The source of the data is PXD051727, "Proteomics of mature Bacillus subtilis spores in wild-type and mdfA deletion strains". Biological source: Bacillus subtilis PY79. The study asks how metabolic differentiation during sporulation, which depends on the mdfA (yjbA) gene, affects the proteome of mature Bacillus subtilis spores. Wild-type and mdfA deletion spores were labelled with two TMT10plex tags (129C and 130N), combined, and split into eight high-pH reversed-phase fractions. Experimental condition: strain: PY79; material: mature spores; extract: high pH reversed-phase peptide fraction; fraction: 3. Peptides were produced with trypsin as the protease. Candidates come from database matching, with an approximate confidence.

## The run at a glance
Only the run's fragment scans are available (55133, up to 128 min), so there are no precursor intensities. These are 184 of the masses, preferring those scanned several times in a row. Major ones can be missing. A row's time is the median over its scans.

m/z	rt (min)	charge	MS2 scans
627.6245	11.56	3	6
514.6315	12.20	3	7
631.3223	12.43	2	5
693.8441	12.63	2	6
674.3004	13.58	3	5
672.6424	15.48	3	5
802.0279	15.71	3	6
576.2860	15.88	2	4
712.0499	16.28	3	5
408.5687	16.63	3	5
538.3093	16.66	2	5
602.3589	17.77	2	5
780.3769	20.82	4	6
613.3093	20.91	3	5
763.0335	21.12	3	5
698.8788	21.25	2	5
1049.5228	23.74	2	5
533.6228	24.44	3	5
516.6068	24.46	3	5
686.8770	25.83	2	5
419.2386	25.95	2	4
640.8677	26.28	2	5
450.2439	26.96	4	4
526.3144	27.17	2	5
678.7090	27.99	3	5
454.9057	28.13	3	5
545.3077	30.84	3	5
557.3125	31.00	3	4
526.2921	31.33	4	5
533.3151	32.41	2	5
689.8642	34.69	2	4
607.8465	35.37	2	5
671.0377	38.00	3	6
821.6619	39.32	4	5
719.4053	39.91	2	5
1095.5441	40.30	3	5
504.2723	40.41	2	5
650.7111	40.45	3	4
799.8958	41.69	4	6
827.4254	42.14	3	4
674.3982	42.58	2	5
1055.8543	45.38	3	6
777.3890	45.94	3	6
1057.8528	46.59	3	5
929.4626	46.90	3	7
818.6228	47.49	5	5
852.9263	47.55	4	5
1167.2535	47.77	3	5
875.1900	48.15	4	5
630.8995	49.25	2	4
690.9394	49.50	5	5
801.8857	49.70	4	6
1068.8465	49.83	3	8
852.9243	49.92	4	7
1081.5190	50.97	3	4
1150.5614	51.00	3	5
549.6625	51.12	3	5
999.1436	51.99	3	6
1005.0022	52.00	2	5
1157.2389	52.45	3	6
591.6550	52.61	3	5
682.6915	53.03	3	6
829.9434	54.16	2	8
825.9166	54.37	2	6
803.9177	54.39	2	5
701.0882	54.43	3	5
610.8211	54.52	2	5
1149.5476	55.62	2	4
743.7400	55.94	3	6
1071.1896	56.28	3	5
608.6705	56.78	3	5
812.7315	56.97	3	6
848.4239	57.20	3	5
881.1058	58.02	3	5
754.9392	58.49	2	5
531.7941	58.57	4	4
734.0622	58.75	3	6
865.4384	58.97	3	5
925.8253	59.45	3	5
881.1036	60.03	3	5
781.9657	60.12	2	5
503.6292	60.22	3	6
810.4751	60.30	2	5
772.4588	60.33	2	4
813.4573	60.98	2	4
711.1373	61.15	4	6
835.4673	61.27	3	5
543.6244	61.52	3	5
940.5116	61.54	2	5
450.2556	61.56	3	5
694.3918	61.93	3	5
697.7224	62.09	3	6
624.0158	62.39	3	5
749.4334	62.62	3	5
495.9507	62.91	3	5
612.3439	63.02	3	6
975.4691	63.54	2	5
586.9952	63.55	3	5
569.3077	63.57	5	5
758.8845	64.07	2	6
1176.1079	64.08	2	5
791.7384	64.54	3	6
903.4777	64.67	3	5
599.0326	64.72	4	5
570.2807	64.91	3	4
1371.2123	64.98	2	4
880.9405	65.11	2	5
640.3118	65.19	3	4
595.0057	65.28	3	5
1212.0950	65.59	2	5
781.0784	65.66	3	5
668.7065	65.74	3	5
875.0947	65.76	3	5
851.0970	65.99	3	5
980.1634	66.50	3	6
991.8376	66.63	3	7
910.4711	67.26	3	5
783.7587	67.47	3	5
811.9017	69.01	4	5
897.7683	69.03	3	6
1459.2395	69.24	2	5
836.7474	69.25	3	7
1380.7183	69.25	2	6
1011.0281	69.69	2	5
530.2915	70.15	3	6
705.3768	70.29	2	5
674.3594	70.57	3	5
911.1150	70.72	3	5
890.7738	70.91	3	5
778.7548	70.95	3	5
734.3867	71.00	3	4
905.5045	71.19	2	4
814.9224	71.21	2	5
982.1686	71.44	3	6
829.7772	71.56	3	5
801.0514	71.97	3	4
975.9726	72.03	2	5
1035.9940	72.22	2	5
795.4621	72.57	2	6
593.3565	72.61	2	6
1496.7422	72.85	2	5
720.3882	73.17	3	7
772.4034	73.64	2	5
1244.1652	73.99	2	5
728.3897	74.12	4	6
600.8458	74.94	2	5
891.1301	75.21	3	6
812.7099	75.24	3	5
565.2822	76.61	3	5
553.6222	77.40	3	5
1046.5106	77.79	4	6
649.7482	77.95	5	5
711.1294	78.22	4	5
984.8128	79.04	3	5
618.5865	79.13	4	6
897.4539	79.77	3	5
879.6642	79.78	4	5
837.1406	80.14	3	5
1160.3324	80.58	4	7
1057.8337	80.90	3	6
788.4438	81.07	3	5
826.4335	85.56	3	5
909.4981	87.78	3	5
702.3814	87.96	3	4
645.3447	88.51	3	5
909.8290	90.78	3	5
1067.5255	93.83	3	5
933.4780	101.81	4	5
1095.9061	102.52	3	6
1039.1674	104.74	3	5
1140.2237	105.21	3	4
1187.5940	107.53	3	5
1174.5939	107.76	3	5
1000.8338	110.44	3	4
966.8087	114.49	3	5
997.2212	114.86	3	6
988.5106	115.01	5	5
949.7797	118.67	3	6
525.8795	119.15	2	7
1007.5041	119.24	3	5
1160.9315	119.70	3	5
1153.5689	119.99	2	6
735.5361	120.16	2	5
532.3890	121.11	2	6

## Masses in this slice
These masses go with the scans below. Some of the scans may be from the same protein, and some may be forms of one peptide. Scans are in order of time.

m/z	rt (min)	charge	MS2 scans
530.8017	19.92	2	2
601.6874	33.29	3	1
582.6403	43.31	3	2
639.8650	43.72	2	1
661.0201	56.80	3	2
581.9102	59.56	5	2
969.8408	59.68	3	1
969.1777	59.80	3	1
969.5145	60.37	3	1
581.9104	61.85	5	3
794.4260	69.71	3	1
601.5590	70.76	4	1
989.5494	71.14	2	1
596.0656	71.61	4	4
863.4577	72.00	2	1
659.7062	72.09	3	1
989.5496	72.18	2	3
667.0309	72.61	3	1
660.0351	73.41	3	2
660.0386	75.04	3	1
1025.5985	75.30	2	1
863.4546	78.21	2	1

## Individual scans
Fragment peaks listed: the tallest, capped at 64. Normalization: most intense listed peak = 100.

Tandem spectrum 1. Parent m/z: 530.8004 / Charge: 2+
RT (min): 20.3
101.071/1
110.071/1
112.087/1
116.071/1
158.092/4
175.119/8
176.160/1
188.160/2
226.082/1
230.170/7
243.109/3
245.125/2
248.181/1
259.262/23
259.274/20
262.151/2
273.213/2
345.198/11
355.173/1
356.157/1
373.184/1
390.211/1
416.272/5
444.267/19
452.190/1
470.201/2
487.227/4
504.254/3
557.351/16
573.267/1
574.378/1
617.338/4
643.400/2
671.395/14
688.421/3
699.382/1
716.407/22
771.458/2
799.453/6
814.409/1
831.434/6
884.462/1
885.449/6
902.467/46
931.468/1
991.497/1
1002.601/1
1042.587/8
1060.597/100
Ranked matches:
1. (+229.16)-DVINQSR [0.99]
Peak labels:
175.12  y1
262.15  y2
390.21  y3
504.25  y4
617.34  y5
716.41  y6
345.20  b1
444.27  b2
557.35  b3
671.40  b4
799.45  b5
158.09  y1-NH3
245.13  y2-NH3
373.18  y3-NH3
487.23  y4-NH3
699.38  y6-NH3
416.27  a2
643.40  a4
771.46  a5
1060.60  prec
101.07  immonium Q
112.09  immonium R-NH3
230.17  cleaved tag

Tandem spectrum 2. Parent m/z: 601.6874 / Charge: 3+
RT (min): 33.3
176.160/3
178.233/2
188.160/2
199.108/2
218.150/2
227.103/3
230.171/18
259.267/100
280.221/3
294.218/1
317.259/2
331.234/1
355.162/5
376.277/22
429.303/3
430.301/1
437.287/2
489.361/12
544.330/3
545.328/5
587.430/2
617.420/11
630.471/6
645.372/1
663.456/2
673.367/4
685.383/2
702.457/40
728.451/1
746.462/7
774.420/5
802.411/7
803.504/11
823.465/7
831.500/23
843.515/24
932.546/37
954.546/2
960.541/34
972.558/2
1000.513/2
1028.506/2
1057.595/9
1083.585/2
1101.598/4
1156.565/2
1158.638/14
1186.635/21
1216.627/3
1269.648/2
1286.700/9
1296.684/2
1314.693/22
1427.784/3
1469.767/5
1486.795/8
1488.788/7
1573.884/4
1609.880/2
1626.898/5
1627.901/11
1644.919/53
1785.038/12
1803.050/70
Ranked matches:
1. (+229.16)-K(+229.16)DEEPEQIK(+229.16) [0.99]
Peak labels:
376.28  y1
489.36  y2
617.42  y3
746.46  y4
843.52  y5
972.56  y6
1101.60  y7
1216.63  y8
587.43  b1
294.22  b1^2
702.46  b2
831.50  b3
960.54  b4
1057.60  b5
1186.64  b6
1314.69  b7
1427.78  b8
728.45  y4-H2O
954.55  y6-H2O
1083.59  y7-H2O
1296.68  b7-H2O
803.50  a3
932.55  a4
1158.64  a6
1286.70  a7
1803.05  prec
355.16  PEQ internal
230.17  cleaved tag

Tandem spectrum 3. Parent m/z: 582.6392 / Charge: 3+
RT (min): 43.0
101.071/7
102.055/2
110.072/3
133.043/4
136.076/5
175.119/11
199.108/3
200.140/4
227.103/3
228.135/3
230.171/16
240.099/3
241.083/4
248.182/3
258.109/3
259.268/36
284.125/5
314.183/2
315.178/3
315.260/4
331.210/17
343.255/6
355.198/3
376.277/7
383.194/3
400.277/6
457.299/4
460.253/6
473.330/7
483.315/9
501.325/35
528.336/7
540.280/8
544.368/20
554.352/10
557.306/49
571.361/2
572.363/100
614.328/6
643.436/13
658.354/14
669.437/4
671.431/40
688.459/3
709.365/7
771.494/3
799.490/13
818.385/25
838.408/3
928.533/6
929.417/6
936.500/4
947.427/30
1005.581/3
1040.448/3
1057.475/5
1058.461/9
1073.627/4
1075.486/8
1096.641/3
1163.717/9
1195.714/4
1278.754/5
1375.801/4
Ranked matches:
1. (+229.16)-IGTAVQEC(+57.02)TPEGVR [0.99]
Peak labels:
175.12  y1
331.21  y3
460.25  y4
557.31  y5
658.35  y6
818.39  y7
947.43  y8
1075.49  y9
343.26  b1
400.28  b2
501.33  b3
572.36  b4
671.43  b5
799.49  b6
928.53  b7
314.18  y3-NH3
540.28  y5-NH3
929.42  y8-H2O
1057.48  y9-H2O
1058.46  y9-NH3
483.32  b3-H2O
554.35  b4-H2O
315.26  a1
473.33  a3
544.37  a4
643.44  a5
771.49  a6
199.11  TP internal
200.14  VQ-CO internal
227.10  PE internal
228.14  VQ internal
240.10  QE-H2O internal
258.11  QE internal
284.13  PEG internal
383.19  PEGV internal
101.07  immonium Q
102.06  immonium E
133.04  immonium C(cam)
230.17  cleaved tag

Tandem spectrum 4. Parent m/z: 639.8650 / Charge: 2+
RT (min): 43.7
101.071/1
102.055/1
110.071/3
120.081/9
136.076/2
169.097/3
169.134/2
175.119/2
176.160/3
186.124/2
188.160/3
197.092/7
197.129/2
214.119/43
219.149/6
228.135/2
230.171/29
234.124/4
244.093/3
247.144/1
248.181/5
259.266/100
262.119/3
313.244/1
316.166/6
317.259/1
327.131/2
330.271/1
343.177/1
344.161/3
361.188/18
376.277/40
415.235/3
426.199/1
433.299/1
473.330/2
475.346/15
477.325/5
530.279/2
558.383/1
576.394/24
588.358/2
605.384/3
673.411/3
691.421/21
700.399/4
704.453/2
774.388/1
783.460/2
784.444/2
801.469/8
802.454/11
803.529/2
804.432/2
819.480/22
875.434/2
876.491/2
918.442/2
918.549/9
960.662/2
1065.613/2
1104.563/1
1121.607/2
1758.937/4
Ranked matches:
1. VNFVQDTVK(+229.16) [0.99]
Peak labels:
376.28  y1
475.35  y2
576.39  y3
691.42  y4
819.48  y5
918.55  y6
1065.61  y7
214.12  b2
361.19  b3
558.38  y3-H2O
673.41  y4-H2O
801.47  y5-H2O
802.45  y5-NH3
197.09  b2-NH3
343.18  b3-H2O
344.16  b3-NH3
186.12  a2
219.15  FV-CO internal
228.14  VQ internal
234.12  NF-CO internal
244.09  QD internal
247.14  FV internal
262.12  NF internal
101.07  immonium Q
120.08  immonium F
230.17  cleaved tag

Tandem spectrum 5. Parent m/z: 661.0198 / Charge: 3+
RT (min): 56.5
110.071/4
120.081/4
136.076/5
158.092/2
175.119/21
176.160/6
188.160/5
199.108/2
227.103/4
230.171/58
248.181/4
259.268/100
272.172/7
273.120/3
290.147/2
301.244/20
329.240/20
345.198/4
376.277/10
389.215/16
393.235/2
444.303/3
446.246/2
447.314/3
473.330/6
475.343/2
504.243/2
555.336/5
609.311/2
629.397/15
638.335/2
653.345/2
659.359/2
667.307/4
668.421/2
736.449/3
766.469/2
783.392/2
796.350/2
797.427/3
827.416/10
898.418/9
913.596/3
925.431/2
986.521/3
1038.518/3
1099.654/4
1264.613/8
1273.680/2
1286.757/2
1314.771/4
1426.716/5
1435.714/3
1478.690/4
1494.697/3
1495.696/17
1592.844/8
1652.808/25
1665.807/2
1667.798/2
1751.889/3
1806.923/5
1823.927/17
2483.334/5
Ranked matches:
1. (+229.16)-VPELC(+57.02)K(+229.16)EYDVDR [0.99]
Peak labels:
175.12  y1
290.15  y2
389.22  y3
504.24  y4
667.31  y5
796.35  y6
1426.72  y9
1652.81  y11
329.24  b1
555.34  b3
668.42  b4
1592.84  b9
158.09  y1-NH3
273.12  y2-NH3
301.24  a1
986.52  PELC(+57.02)K(+229.16)E internal
136.08  immonium Y
230.17  cleaved tag

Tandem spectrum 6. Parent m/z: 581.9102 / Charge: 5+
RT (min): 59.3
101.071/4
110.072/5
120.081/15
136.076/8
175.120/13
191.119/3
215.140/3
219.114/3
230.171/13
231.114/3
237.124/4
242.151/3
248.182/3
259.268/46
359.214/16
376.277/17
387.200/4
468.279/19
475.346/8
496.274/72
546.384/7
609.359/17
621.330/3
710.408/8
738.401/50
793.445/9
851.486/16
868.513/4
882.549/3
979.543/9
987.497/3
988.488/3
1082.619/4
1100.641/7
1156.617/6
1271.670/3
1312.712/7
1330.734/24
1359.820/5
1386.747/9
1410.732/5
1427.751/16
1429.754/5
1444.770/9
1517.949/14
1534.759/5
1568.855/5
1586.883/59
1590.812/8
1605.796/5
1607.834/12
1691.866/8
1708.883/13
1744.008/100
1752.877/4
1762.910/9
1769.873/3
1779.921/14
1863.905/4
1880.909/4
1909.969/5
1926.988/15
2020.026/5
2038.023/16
Ranked matches:
1. (+229.16)-EHIELQFATYNTEAEK(+229.16)RPDR [0.99]
Peak labels:
175.12  y1
387.20  y3
1100.64  y7
1330.73  y9
1444.77  y10
1607.83  y11
1708.88  y12
1779.92  y13
1926.99  y14
359.21  b1
496.27  b2
609.36  b3
738.40  b4
851.49  b5
979.54  b6
882.55  y5-H2O
1312.71  y9-H2O
1427.75  y10-NH3
1590.81  y11-NH3
1691.87  y12-NH3
1762.91  y13-NH3
1909.97  y14-NH3
2038.02  y15-NH3
468.28  a2
710.41  a4
191.12  FA-CO internal
219.11  FA internal
242.15  LQ internal
101.07  immonium Q
110.07  immonium H
120.08  immonium F
136.08  immonium Y
230.17  cleaved tag

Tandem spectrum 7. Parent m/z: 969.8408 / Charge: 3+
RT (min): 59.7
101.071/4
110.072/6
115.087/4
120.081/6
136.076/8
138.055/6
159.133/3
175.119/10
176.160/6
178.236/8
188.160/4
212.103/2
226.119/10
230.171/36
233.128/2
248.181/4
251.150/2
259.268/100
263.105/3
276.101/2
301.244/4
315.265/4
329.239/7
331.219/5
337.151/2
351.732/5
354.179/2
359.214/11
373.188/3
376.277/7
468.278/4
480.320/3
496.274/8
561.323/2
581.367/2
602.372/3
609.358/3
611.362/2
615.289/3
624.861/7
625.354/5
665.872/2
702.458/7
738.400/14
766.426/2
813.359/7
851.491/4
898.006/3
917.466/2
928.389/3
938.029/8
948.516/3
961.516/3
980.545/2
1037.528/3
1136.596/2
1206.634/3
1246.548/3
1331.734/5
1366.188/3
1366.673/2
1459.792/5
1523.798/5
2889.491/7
Ranked matches:
1. (+229.16)-EHIELQFATYN(+0.98)TEAEK(+229.16)RPDR with an M+1 precursor [0.35]
2. (+229.16)-EHIELQ(+0.98)FATYNTEAEK(+229.16)RPDR with an M+1 precursor [0.35]
Peak labels, taking the likeliest candidate:
175.12  y1
665.87  y9^2
359.21  b1
496.27  b2
609.36  b3
738.40  b4
851.49  b5
331.22  a1
468.28  a2
581.37  a3
101.07  immonium Q
110.07  immonium H
120.08  immonium F
136.08  immonium Y
230.17  cleaved tag

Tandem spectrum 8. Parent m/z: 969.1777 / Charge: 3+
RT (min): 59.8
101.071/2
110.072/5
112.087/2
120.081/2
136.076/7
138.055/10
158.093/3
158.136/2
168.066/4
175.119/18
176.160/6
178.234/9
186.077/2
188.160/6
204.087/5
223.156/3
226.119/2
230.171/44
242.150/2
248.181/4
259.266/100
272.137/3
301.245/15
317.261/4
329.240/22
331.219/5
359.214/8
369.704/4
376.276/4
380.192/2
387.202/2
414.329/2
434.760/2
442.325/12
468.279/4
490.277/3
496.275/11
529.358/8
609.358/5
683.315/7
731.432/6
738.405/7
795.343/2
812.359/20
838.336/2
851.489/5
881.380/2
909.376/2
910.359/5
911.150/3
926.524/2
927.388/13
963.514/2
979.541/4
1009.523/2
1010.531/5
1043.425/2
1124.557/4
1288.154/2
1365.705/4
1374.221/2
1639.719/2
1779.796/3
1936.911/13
Same neutral mass as scan 6, at another charge and at about the same time. Shared peaks include that scan's b1, b2, b3, b4, b5, b6, y1 and y3.
Ranked matches:
1. (+229.16)-EHIELQFATYNTEAEK(+229.16)RPDR [0.90]
Peak labels:
175.12  y1
387.20  y3
359.21  b1
496.28  b2
609.36  b3
738.41  b4
369.70  b4^2
851.49  b5
979.54  b6
490.28  b6^2
158.09  y1-NH3
272.14  y2-H2O
331.22  a1
468.28  a2
963.51  prec-NH3^3
380.19  HIE internal
101.07  immonium Q
110.07  immonium H
112.09  immonium R-NH3
120.08  immonium F
136.08  immonium Y
230.17  cleaved tag

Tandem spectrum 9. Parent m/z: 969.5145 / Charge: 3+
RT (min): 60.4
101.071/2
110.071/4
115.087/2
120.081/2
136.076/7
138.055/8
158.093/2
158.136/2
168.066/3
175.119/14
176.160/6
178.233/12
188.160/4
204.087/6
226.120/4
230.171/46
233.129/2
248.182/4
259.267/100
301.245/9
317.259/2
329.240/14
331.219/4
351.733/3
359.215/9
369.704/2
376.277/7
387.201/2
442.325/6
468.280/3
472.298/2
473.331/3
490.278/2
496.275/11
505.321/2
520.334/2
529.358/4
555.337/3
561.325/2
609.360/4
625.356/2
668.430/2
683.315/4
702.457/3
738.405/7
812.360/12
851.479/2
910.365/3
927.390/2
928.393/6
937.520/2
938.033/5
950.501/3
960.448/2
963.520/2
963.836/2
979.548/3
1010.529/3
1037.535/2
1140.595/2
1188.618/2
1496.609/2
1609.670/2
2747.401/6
Ranked matches:
1. (+229.16)-EHIELQFATYNTEAEK(+229.16)RPDR with an M+1 precursor [0.90]
Peak labels:
175.12  y1
387.20  y3
359.22  b1
496.28  b2
609.36  b3
738.41  b4
369.70  b4^2
851.48  b5
979.55  b6
490.28  b6^2
158.09  y1-NH3
331.22  a1
468.28  a2
101.07  immonium Q
110.07  immonium H
120.08  immonium F
136.08  immonium Y
230.17  cleaved tag

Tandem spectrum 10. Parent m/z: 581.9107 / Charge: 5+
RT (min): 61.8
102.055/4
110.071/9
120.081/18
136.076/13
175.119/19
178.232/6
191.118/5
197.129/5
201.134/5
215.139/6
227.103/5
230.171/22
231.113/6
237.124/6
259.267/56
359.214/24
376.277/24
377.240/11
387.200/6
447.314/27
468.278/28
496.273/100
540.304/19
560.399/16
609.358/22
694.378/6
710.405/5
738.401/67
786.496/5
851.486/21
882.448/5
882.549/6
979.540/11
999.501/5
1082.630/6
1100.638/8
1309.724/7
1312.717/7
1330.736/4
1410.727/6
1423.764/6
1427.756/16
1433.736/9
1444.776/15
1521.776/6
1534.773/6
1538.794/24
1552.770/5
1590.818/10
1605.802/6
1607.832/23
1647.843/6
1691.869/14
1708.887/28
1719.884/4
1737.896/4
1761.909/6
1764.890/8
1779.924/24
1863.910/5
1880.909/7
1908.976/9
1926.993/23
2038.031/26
Same precursor as scan 6, but 3 min later. Shared peaks include scan 6's y3, y7, y9, y10, y11, y12, y13 and y14.
Ranked matches:
1. (+229.16)-EHIELQFATYNTEAEK(+229.16)RPDR [0.99]
Peak labels:
175.12  y1
387.20  y3
1100.64  y7
1330.74  y9
1444.78  y10
1607.83  y11
1708.89  y12
1779.92  y13
1926.99  y14
359.21  b1
496.27  b2
609.36  b3
738.40  b4
851.49  b5
979.54  b6
882.55  y5-H2O
1082.63  y7-H2O
1312.72  y9-H2O
1427.76  y10-NH3
1590.82  y11-NH3
1691.87  y12-NH3
1761.91  y13-H2O
1908.98  y14-H2O
2038.03  y15-NH3
468.28  a2
710.41  a4
102.06  immonium E
110.07  immonium H
120.08  immonium F
136.08  immonium Y
230.17  cleaved tag
Another precursor seems to contribute: (+229.16)-FYPGEEK(+229.16)NDPELAK(+229.16) [z=4] - y1 376.28, y2 447.31, b2 540.30, y3 560.40, b4 694.38, y5 786.50, b7 1309.72, b8 1423.76, b9 1538.79, b11 1764.89

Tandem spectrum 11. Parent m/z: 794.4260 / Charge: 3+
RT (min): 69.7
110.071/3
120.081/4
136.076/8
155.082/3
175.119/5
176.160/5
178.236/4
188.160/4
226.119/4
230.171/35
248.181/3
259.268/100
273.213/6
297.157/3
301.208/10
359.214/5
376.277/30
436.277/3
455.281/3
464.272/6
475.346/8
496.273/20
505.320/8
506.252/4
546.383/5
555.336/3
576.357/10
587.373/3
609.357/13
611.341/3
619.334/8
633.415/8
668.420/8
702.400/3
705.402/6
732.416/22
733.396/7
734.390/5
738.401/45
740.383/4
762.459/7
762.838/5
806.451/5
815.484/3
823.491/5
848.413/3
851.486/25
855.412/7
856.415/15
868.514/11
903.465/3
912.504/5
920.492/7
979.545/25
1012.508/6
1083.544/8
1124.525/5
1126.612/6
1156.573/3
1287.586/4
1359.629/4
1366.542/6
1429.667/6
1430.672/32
Compared with scan 8, the neutral mass is about 524.26 Da lighter. The peaks in common include scan 8's b1, b2, b3, b4, b5 and b6.
Ranked matches:
1. (+229.16)-EHIELQFATYNTEAEK(+229.16) [0.90]
Peak labels:
376.28  y1
505.32  y2
576.36  y3
705.40  y4
806.45  y5
920.49  y6
359.21  b1
496.27  b2
609.36  b3
738.40  b4
851.49  b5
979.55  b6
1126.61  b7
823.49  a5
110.07  immonium H
120.08  immonium F
136.08  immonium Y
230.17  cleaved tag

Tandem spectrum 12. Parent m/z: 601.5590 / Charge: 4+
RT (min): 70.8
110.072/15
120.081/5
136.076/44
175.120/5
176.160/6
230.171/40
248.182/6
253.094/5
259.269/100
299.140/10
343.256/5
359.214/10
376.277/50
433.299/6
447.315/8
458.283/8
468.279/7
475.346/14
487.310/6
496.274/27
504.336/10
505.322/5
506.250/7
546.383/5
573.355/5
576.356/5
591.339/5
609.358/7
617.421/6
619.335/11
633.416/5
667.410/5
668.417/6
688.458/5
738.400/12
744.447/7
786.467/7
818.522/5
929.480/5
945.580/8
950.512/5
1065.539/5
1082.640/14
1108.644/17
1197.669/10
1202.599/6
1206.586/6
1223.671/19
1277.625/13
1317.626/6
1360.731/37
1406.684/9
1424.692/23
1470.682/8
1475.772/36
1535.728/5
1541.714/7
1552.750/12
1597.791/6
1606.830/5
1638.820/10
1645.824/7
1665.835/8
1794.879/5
Relative to scan 11, the neutral mass is about 21.95 Da heavier. Recurring here: that scan's b1, b2, b3, b4, y1, y2 and y3.
Ranked matches:
1. (+229.16)-EHIELQFATYNTEAEK(+229.16) + a sodium ion in place of a proton (+21.982 Da) (site open) [0.90]
Peak labels:
376.28  y1
505.32  y2
576.36  y3
1206.59  y8
1277.63  y9
1424.69  y10
1552.75  y11
1665.84  y12
1794.88  y13
359.21  b1
496.27  b2
609.36  b3
738.40  b4
487.31  y2-H2O
1406.68  y10-H2O
1535.73  y11-NH3
468.28  a2
110.07  immonium H
120.08  immonium F
136.08  immonium Y
230.17  cleaved tag

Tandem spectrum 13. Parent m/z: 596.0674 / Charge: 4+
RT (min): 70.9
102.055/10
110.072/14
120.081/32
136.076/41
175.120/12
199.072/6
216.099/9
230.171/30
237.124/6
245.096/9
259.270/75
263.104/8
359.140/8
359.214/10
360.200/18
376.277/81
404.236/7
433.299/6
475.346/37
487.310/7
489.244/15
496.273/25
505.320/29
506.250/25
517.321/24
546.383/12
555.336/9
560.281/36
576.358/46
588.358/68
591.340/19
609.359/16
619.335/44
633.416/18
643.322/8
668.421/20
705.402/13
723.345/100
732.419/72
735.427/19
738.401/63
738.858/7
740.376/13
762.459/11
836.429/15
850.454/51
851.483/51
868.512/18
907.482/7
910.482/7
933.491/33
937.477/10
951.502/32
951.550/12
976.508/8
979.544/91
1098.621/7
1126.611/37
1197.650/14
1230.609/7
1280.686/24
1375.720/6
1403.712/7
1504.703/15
Same neutral mass as scan 11, in a different charge state. The peaks in common include that scan's b4, b5, b6, b7, y1, y2, y3 and y4.
Ranked matches:
1. (+229.16)-EHIELQFATYNTEAEK(+229.16) [0.99]
Peak labels:
376.28  y1
505.32  y2
576.36  y3
705.40  y4
359.21  b1
496.27  b2
609.36  b3
738.40  b4
851.48  b5
979.54  b6
1126.61  b7
1197.65  b8
487.31  y2-H2O
1280.69  b9-H2O
951.55  a6
1098.62  a7
102.06  immonium E
110.07  immonium H
120.08  immonium F
136.08  immonium Y
230.17  cleaved tag
Another precursor seems to contribute: (+229.16)-SSLAFDTIYAEGQR [z=3] - y1 175.12, y3 360.20, b2 404.24, y4 489.24, b3 517.32, y5 560.28, b4 588.36, y6 723.35, b5 735.43, y7 836.43, b6 850.45, y8 937.48, b7 951.50

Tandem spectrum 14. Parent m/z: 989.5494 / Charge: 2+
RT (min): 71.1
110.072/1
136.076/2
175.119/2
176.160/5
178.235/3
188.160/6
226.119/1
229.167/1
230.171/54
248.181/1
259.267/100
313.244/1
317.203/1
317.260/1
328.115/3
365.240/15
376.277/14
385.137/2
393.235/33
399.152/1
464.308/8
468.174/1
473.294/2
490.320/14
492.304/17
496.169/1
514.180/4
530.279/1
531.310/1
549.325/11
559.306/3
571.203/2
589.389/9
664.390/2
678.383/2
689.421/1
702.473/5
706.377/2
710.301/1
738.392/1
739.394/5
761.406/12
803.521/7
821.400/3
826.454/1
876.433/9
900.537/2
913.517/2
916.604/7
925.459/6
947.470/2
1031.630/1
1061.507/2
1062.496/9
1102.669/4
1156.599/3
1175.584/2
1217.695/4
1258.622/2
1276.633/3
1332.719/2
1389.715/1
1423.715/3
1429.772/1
Ranked matches:
1. (+229.16)-YVGPN(+0.98)DADITLVNK(+229.16) [0.99]
Peak labels:
376.28  y1
490.32  y2
589.39  y3
702.47  y4
803.52  y5
916.60  y6
1031.63  y7
1102.67  y8
1217.70  y9
1332.72  y10
1429.77  y11
393.24  b1
492.30  b2
549.33  b3
761.41  b5
876.43  b6
947.47  b7
1062.50  b8
1175.58  b9
1276.63  b10
1389.72  b11
473.29  y2-NH3
531.31  b3-H2O
1258.62  b10-H2O
365.24  a1
464.31  a2
328.12  PN(+0.98)D internal
385.14  GPN(+0.98)D internal
399.15  PN(+0.98)DA internal
514.18  PN(+0.98)DAD internal
136.08  immonium Y
230.17  cleaved tag

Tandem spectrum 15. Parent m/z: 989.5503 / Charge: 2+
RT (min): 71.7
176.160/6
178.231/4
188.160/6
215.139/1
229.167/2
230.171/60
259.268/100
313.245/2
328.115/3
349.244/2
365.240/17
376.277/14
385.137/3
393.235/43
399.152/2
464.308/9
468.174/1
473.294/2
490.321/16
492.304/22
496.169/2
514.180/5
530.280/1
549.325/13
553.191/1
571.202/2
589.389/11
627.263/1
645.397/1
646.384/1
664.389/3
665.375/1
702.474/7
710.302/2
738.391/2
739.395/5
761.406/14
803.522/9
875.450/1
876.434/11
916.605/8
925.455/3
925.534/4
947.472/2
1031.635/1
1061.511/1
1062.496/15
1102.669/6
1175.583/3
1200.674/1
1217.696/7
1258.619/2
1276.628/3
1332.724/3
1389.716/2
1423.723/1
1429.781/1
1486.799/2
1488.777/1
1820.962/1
The same precursor as scan 14. Recurring here: that scan's y4, y5, y6, y7, y8, y9, y10 and y11.
Ranked matches:
1. (+229.16)-YVGPN(+0.98)DADITLVNK(+229.16) [0.99]
Peak labels:
376.28  y1
490.32  y2
589.39  y3
702.47  y4
803.52  y5
916.61  y6
1031.64  y7
1102.67  y8
1217.70  y9
1332.72  y10
1429.78  y11
1486.80  y12
393.24  b1
492.30  b2
549.33  b3
646.38  b4
761.41  b5
876.43  b6
947.47  b7
1062.50  b8
1175.58  b9
1276.63  b10
1389.72  b11
1488.78  b12
473.29  y2-NH3
1200.67  y9-NH3
1258.62  b10-H2O
365.24  a1
464.31  a2
215.14  IT internal
328.12  PN(+0.98)D internal
385.14  GPN(+0.98)D internal
399.15  PN(+0.98)DA internal
514.18  PN(+0.98)DAD internal
627.26  PN(+0.98)DADI internal
230.17  cleaved tag

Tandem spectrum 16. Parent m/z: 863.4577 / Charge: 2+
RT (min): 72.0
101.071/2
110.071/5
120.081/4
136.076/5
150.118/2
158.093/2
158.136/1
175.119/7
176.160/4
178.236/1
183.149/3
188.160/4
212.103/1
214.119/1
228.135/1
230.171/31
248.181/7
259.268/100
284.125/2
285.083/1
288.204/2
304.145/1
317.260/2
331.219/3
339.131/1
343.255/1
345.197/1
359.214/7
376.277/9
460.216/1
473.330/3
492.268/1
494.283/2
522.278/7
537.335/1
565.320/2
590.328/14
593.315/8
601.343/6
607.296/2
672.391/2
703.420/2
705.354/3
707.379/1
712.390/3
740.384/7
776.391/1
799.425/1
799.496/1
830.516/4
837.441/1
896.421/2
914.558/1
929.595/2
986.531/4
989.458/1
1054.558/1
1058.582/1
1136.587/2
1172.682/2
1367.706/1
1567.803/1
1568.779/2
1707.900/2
Ranked matches:
1. (+229.16)-EYAFPIAN(+0.98)INTSR [0.99]
Peak labels:
175.12  y1
590.33  y5
705.35  y6
776.39  y7
986.53  y9
1367.71  y12
359.21  b1
522.28  b2
593.32  b3
740.38  b4
837.44  b5
1136.59  b8
158.09  y1-NH3
460.22  y4-NH3
331.22  a1
494.28  a2
565.32  a3
712.39  a4
120.08  immonium F
136.08  immonium Y
230.17  cleaved tag

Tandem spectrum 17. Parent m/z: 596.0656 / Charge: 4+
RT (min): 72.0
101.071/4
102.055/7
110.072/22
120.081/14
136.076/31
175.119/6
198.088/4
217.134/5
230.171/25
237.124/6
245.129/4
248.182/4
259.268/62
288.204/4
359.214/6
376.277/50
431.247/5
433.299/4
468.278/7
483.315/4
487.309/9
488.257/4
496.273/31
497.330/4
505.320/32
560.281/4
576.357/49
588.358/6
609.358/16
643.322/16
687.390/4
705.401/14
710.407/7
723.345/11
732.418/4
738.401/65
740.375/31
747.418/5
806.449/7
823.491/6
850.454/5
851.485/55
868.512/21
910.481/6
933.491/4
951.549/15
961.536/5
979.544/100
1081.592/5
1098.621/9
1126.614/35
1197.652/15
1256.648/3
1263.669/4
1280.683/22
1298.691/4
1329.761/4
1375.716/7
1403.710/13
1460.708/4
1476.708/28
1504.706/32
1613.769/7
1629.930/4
The same precursor as scan 13. The peaks in common include that scan's b5, b6, b7, b8, y1, y2, y3 and y4.
Ranked matches:
1. (+229.16)-EHIELQFATYNTEAEK(+229.16) [0.99]
Peak labels:
376.28  y1
505.32  y2
576.36  y3
705.40  y4
806.45  y5
359.21  b1
496.27  b2
609.36  b3
738.40  b4
851.49  b5
979.54  b6
1126.61  b7
1197.65  b8
1298.69  b9
487.31  y2-H2O
687.39  y4-H2O
961.54  b6-H2O
1280.68  b9-H2O
468.28  a2
710.41  a4
823.49  a5
951.55  a6
1098.62  a7
101.07  immonium Q
102.06  immonium E
110.07  immonium H
120.08  immonium F
136.08  immonium Y
230.17  cleaved tag

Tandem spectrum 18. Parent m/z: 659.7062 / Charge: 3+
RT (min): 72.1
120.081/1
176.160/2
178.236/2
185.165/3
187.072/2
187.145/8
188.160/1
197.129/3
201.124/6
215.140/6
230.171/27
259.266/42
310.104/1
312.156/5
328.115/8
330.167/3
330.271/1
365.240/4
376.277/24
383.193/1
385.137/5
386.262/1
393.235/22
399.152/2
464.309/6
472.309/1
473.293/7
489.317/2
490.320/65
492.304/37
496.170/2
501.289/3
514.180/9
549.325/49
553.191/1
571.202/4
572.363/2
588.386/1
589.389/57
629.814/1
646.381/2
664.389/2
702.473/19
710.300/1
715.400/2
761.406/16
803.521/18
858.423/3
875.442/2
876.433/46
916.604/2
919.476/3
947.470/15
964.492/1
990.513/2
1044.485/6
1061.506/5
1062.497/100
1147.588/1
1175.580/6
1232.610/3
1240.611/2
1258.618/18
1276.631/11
Relative to scan 14, the neutral mass is about 0.99 Da lighter. Recurring here: scan 14's b2, b3, y1, y2, y3, y4, y5 and y6. Shifted by that mass: that scan's b6 to 875.44, b8 to 1061.51.
Ranked matches:
1. (+229.16)-YVGPNDADITLVNK(+229.16) [0.98]
Peak labels:
376.28  y1
490.32  y2
589.39  y3
702.47  y4
803.52  y5
916.60  y6
393.24  b1
492.30  b2
549.33  b3
646.38  b4
875.44  b6
1061.51  b8
472.31  y2-H2O
473.29  y2-NH3
572.36  y3-NH3
858.42  b6-NH3
1044.49  b8-NH3
1258.62  b10-NH3
365.24  a1
464.31  a2
187.07  DA internal
187.15  IT-CO internal
197.13  IT-H2O internal
215.14  IT internal
312.16  DIT-H2O internal
330.17  DIT internal
230.17  cleaved tag

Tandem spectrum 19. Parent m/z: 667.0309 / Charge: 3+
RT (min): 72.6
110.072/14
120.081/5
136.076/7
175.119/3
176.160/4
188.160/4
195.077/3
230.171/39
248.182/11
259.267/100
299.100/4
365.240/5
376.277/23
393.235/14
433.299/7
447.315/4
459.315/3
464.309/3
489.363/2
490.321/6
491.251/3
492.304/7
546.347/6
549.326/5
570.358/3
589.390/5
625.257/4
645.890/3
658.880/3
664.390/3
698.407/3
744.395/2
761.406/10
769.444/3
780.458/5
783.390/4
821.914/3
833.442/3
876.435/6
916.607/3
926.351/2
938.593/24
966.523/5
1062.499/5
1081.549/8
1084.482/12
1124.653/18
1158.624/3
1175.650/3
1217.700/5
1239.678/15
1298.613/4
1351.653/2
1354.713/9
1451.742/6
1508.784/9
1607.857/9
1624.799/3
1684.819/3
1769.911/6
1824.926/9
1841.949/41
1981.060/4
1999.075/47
Compared with scan 18, the neutral mass is about 21.97 Da heavier. Recurring here: scan 18's b1, b2, b3, y1, y2, y3 and y6.
Ranked matches:
1. (+229.16)-YVGPNDADITLVNK(+229.16) with a sodium ion in place of a proton (+21.982 Da) (unlocalised) [0.90]
Peak labels:
376.28  y1
490.32  y2
589.39  y3
916.61  y6
1124.65  y8
1239.68  y9
393.24  b1
492.30  b2
549.33  b3
365.24  a1
464.31  a2
136.08  immonium Y
230.17  cleaved tag

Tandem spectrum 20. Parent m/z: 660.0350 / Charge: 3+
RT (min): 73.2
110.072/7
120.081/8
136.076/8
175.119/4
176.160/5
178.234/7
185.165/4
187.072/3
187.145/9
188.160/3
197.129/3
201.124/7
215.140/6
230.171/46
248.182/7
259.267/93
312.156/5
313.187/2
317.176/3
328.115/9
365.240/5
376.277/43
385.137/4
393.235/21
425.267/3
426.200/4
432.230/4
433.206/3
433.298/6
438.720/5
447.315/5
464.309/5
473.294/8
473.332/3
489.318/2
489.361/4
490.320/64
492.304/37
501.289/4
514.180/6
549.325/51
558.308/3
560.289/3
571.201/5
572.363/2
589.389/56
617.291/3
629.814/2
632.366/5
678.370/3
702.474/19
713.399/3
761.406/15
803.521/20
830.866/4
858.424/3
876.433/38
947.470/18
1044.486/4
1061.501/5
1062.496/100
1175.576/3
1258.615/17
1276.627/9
Same neutral mass as scan 14, in a different charge state, but 2 min later. Recurring here: scan 14's b8, b9, b10, y1, y2, y3, y4 and y5.
Ranked matches:
1. (+229.16)-YVGPN(+0.98)DADITLVNK(+229.16) [0.98]
Peak labels:
376.28  y1
490.32  y2
589.39  y3
702.47  y4
803.52  y5
393.24  b1
492.30  b2
549.33  b3
761.41  b5
876.43  b6
947.47  b7
1062.50  b8
1175.58  b9
1276.63  b10
473.29  y2-NH3
572.36  y3-NH3
858.42  b6-H2O
1044.49  b8-H2O
1258.62  b10-H2O
365.24  a1
464.31  a2
187.07  DA internal
187.15  IT-CO internal
197.13  IT-H2O internal
215.14  IT internal
328.12  PN(+0.98)D internal
385.14  GPN(+0.98)D internal
514.18  PN(+0.98)DAD internal
136.08  immonium Y
230.17  cleaved tag

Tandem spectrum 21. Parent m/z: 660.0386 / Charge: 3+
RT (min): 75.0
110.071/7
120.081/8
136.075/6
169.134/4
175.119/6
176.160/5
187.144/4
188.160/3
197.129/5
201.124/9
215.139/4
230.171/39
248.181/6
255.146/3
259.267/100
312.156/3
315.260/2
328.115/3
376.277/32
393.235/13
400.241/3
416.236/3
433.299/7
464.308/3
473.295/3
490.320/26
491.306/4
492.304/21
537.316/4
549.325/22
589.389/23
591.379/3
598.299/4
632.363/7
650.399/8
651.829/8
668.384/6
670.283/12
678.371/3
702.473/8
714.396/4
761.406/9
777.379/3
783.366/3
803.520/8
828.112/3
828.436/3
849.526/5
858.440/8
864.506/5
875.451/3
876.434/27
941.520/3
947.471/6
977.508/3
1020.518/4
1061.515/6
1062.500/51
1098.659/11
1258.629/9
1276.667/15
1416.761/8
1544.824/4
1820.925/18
Same neutral mass as scan 15, at another charge, but 3 min later. The peaks in common include scan 15's b6, b7, b8, y1, y2, y3, y4 and y5.
Ranked matches:
1. (+229.16)-YVGPN(+0.98)DADITLVNK(+229.16) [0.98]
Peak labels:
376.28  y1
490.32  y2
589.39  y3
702.47  y4
803.52  y5
393.24  b1
492.30  b2
549.33  b3
761.41  b5
876.43  b6
947.47  b7
1062.50  b8
473.30  y2-NH3
1258.63  b10-H2O
464.31  a2
187.14  IT-CO internal
197.13  IT-H2O internal
215.14  IT internal
328.12  PN(+0.98)D internal
136.08  immonium Y
230.17  cleaved tag

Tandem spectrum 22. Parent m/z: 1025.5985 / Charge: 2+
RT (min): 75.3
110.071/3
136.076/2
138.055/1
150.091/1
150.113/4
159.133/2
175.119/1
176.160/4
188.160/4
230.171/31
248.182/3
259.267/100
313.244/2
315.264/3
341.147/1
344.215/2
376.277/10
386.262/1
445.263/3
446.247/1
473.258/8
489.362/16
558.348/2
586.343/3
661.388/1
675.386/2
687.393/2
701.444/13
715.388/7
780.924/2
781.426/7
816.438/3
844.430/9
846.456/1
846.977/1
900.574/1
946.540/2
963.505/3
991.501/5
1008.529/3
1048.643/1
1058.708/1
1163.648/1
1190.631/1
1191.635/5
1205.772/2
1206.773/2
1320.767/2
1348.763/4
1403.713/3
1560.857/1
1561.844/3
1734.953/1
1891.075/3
Ranked matches:
1. (+229.16)-GGELEEFK(+229.16)PDIK(+229.16) with an M+1 precursor [0.99]
Peak labels:
376.28  y1
489.36  y2
701.44  y4
1058.71  y5
1205.77  y6
344.22  b2
473.26  b3
586.34  b4
715.39  b5
844.43  b6
991.50  b7
1348.76  b8
780.92  b10^2
445.26  a3
558.35  a4
687.39  a5
816.44  a6
963.51  a7
1320.77  a8
230.17  cleaved tag
781.43  b10^2 isotope
1206.77  y6 isotope

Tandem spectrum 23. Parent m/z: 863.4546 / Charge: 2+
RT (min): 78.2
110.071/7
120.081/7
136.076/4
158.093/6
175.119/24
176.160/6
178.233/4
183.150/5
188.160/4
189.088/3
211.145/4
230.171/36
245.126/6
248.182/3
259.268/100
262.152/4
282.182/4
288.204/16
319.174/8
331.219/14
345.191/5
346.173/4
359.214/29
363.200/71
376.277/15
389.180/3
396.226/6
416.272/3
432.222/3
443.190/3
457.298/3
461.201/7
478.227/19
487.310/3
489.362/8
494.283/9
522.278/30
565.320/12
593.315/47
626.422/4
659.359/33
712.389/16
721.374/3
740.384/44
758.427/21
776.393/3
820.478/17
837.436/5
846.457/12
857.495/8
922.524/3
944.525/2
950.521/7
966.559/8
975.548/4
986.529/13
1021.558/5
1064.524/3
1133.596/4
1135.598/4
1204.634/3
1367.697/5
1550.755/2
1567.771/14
The same precursor as scan 16, but 6 min later. A modification may sit on another residue here, which would move the fragments between the two sites. Shared peaks include scan 16's b2, b3, b4, b5, y1, y7, y9 and y12.
Ranked matches:
1. (+229.16)-EYAFPIANIN(+0.98)TSR [0.99]
Peak labels:
175.12  y1
262.15  y2
363.20  y3
478.23  y4
776.39  y7
986.53  y9
1133.60  y10
1204.63  y11
1367.70  y12
359.21  b1
522.28  b2
593.32  b3
740.38  b4
837.44  b5
950.52  b6
1021.56  b7
1135.60  b8
158.09  y1-NH3
245.13  y2-NH3
345.19  y3-H2O
346.17  y3-NH3
461.20  y4-NH3
331.22  a1
494.28  a2
565.32  a3
712.39  a4
922.52  a6
183.15  PI-CO internal
189.09  TS internal
211.15  PI internal
282.18  PIA internal
396.23  PIAN internal
120.08  immonium F
136.08  immonium Y
230.17  cleaved tag

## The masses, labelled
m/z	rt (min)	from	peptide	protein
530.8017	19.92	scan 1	(+229.16)-DVINQSR	yumB
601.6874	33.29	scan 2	(+229.16)-K(+229.16)DEEPEQIK(+229.16)	yumB
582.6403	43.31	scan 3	(+229.16)-IGTAVQEC(+57.02)TPEGVR	yumB
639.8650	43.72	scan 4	VNFVQDTVK(+229.16)	yumB
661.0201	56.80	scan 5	(+229.16)-VPELC(+57.02)K(+229.16)EYDVDR	yumB
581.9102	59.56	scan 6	(+229.16)-EHIELQFATYNTEAEK(+229.16)RPDR	yumB
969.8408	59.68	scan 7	(+229.16)-EHIELQFATYN(+0.98)TEAEK(+229.16)RPDR with an M+1 precursor (only a guess)	yumB, if the peptide is right
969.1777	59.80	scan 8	(+229.16)-EHIELQFATYNTEAEK(+229.16)RPDR	yumB
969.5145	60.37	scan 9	(+229.16)-EHIELQFATYNTEAEK(+229.16)RPDR with an M+1 precursor	yumB
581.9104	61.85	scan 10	(+229.16)-EHIELQFATYNTEAEK(+229.16)RPDR	yumB
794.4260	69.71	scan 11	(+229.16)-EHIELQFATYNTEAEK(+229.16)	yumB
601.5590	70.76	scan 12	(+229.16)-EHIELQFATYNTEAEK(+229.16) plus a sodium ion in place of a proton (+21.982 Da), site not determined	yumB
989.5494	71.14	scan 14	(+229.16)-YVGPN(+0.98)DADITLVNK(+229.16)	yumB
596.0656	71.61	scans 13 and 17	(+229.16)-EHIELQFATYNTEAEK(+229.16)	yumB
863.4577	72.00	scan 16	(+229.16)-EYAFPIAN(+0.98)INTSR	yumB
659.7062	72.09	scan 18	(+229.16)-YVGPNDADITLVNK(+229.16)	yumB
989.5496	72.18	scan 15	(+229.16)-YVGPN(+0.98)DADITLVNK(+229.16)	yumB
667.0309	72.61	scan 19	(+229.16)-YVGPNDADITLVNK(+229.16) with a sodium ion in place of a proton (+21.982 Da); the site is not settled	yumB
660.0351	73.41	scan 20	(+229.16)-YVGPN(+0.98)DADITLVNK(+229.16)	yumB
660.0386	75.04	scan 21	(+229.16)-YVGPN(+0.98)DADITLVNK(+229.16)	yumB
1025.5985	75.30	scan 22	(+229.16)-GGELEEFK(+229.16)PDIK(+229.16) with an M+1 precursor	yumB
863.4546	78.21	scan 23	(+229.16)-EYAFPIANIN(+0.98)TSR	yumB

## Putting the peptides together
- Scans 1, 2, 3, 4, 5, 6, 8, 9, 10, 11, 12, 13, 14, 15, 16, 17, 18, 19, 20, 21, 22 and 23: 10 peptides of NADH dehydrogenase-like protein YumB (yumB, O05267). These scans cover residues 27-40, 69-84, 123-135, 139-158, 181-192, 231-244, 248-256 and 340-351 of its 406 residues. Scan 7 may belong here too.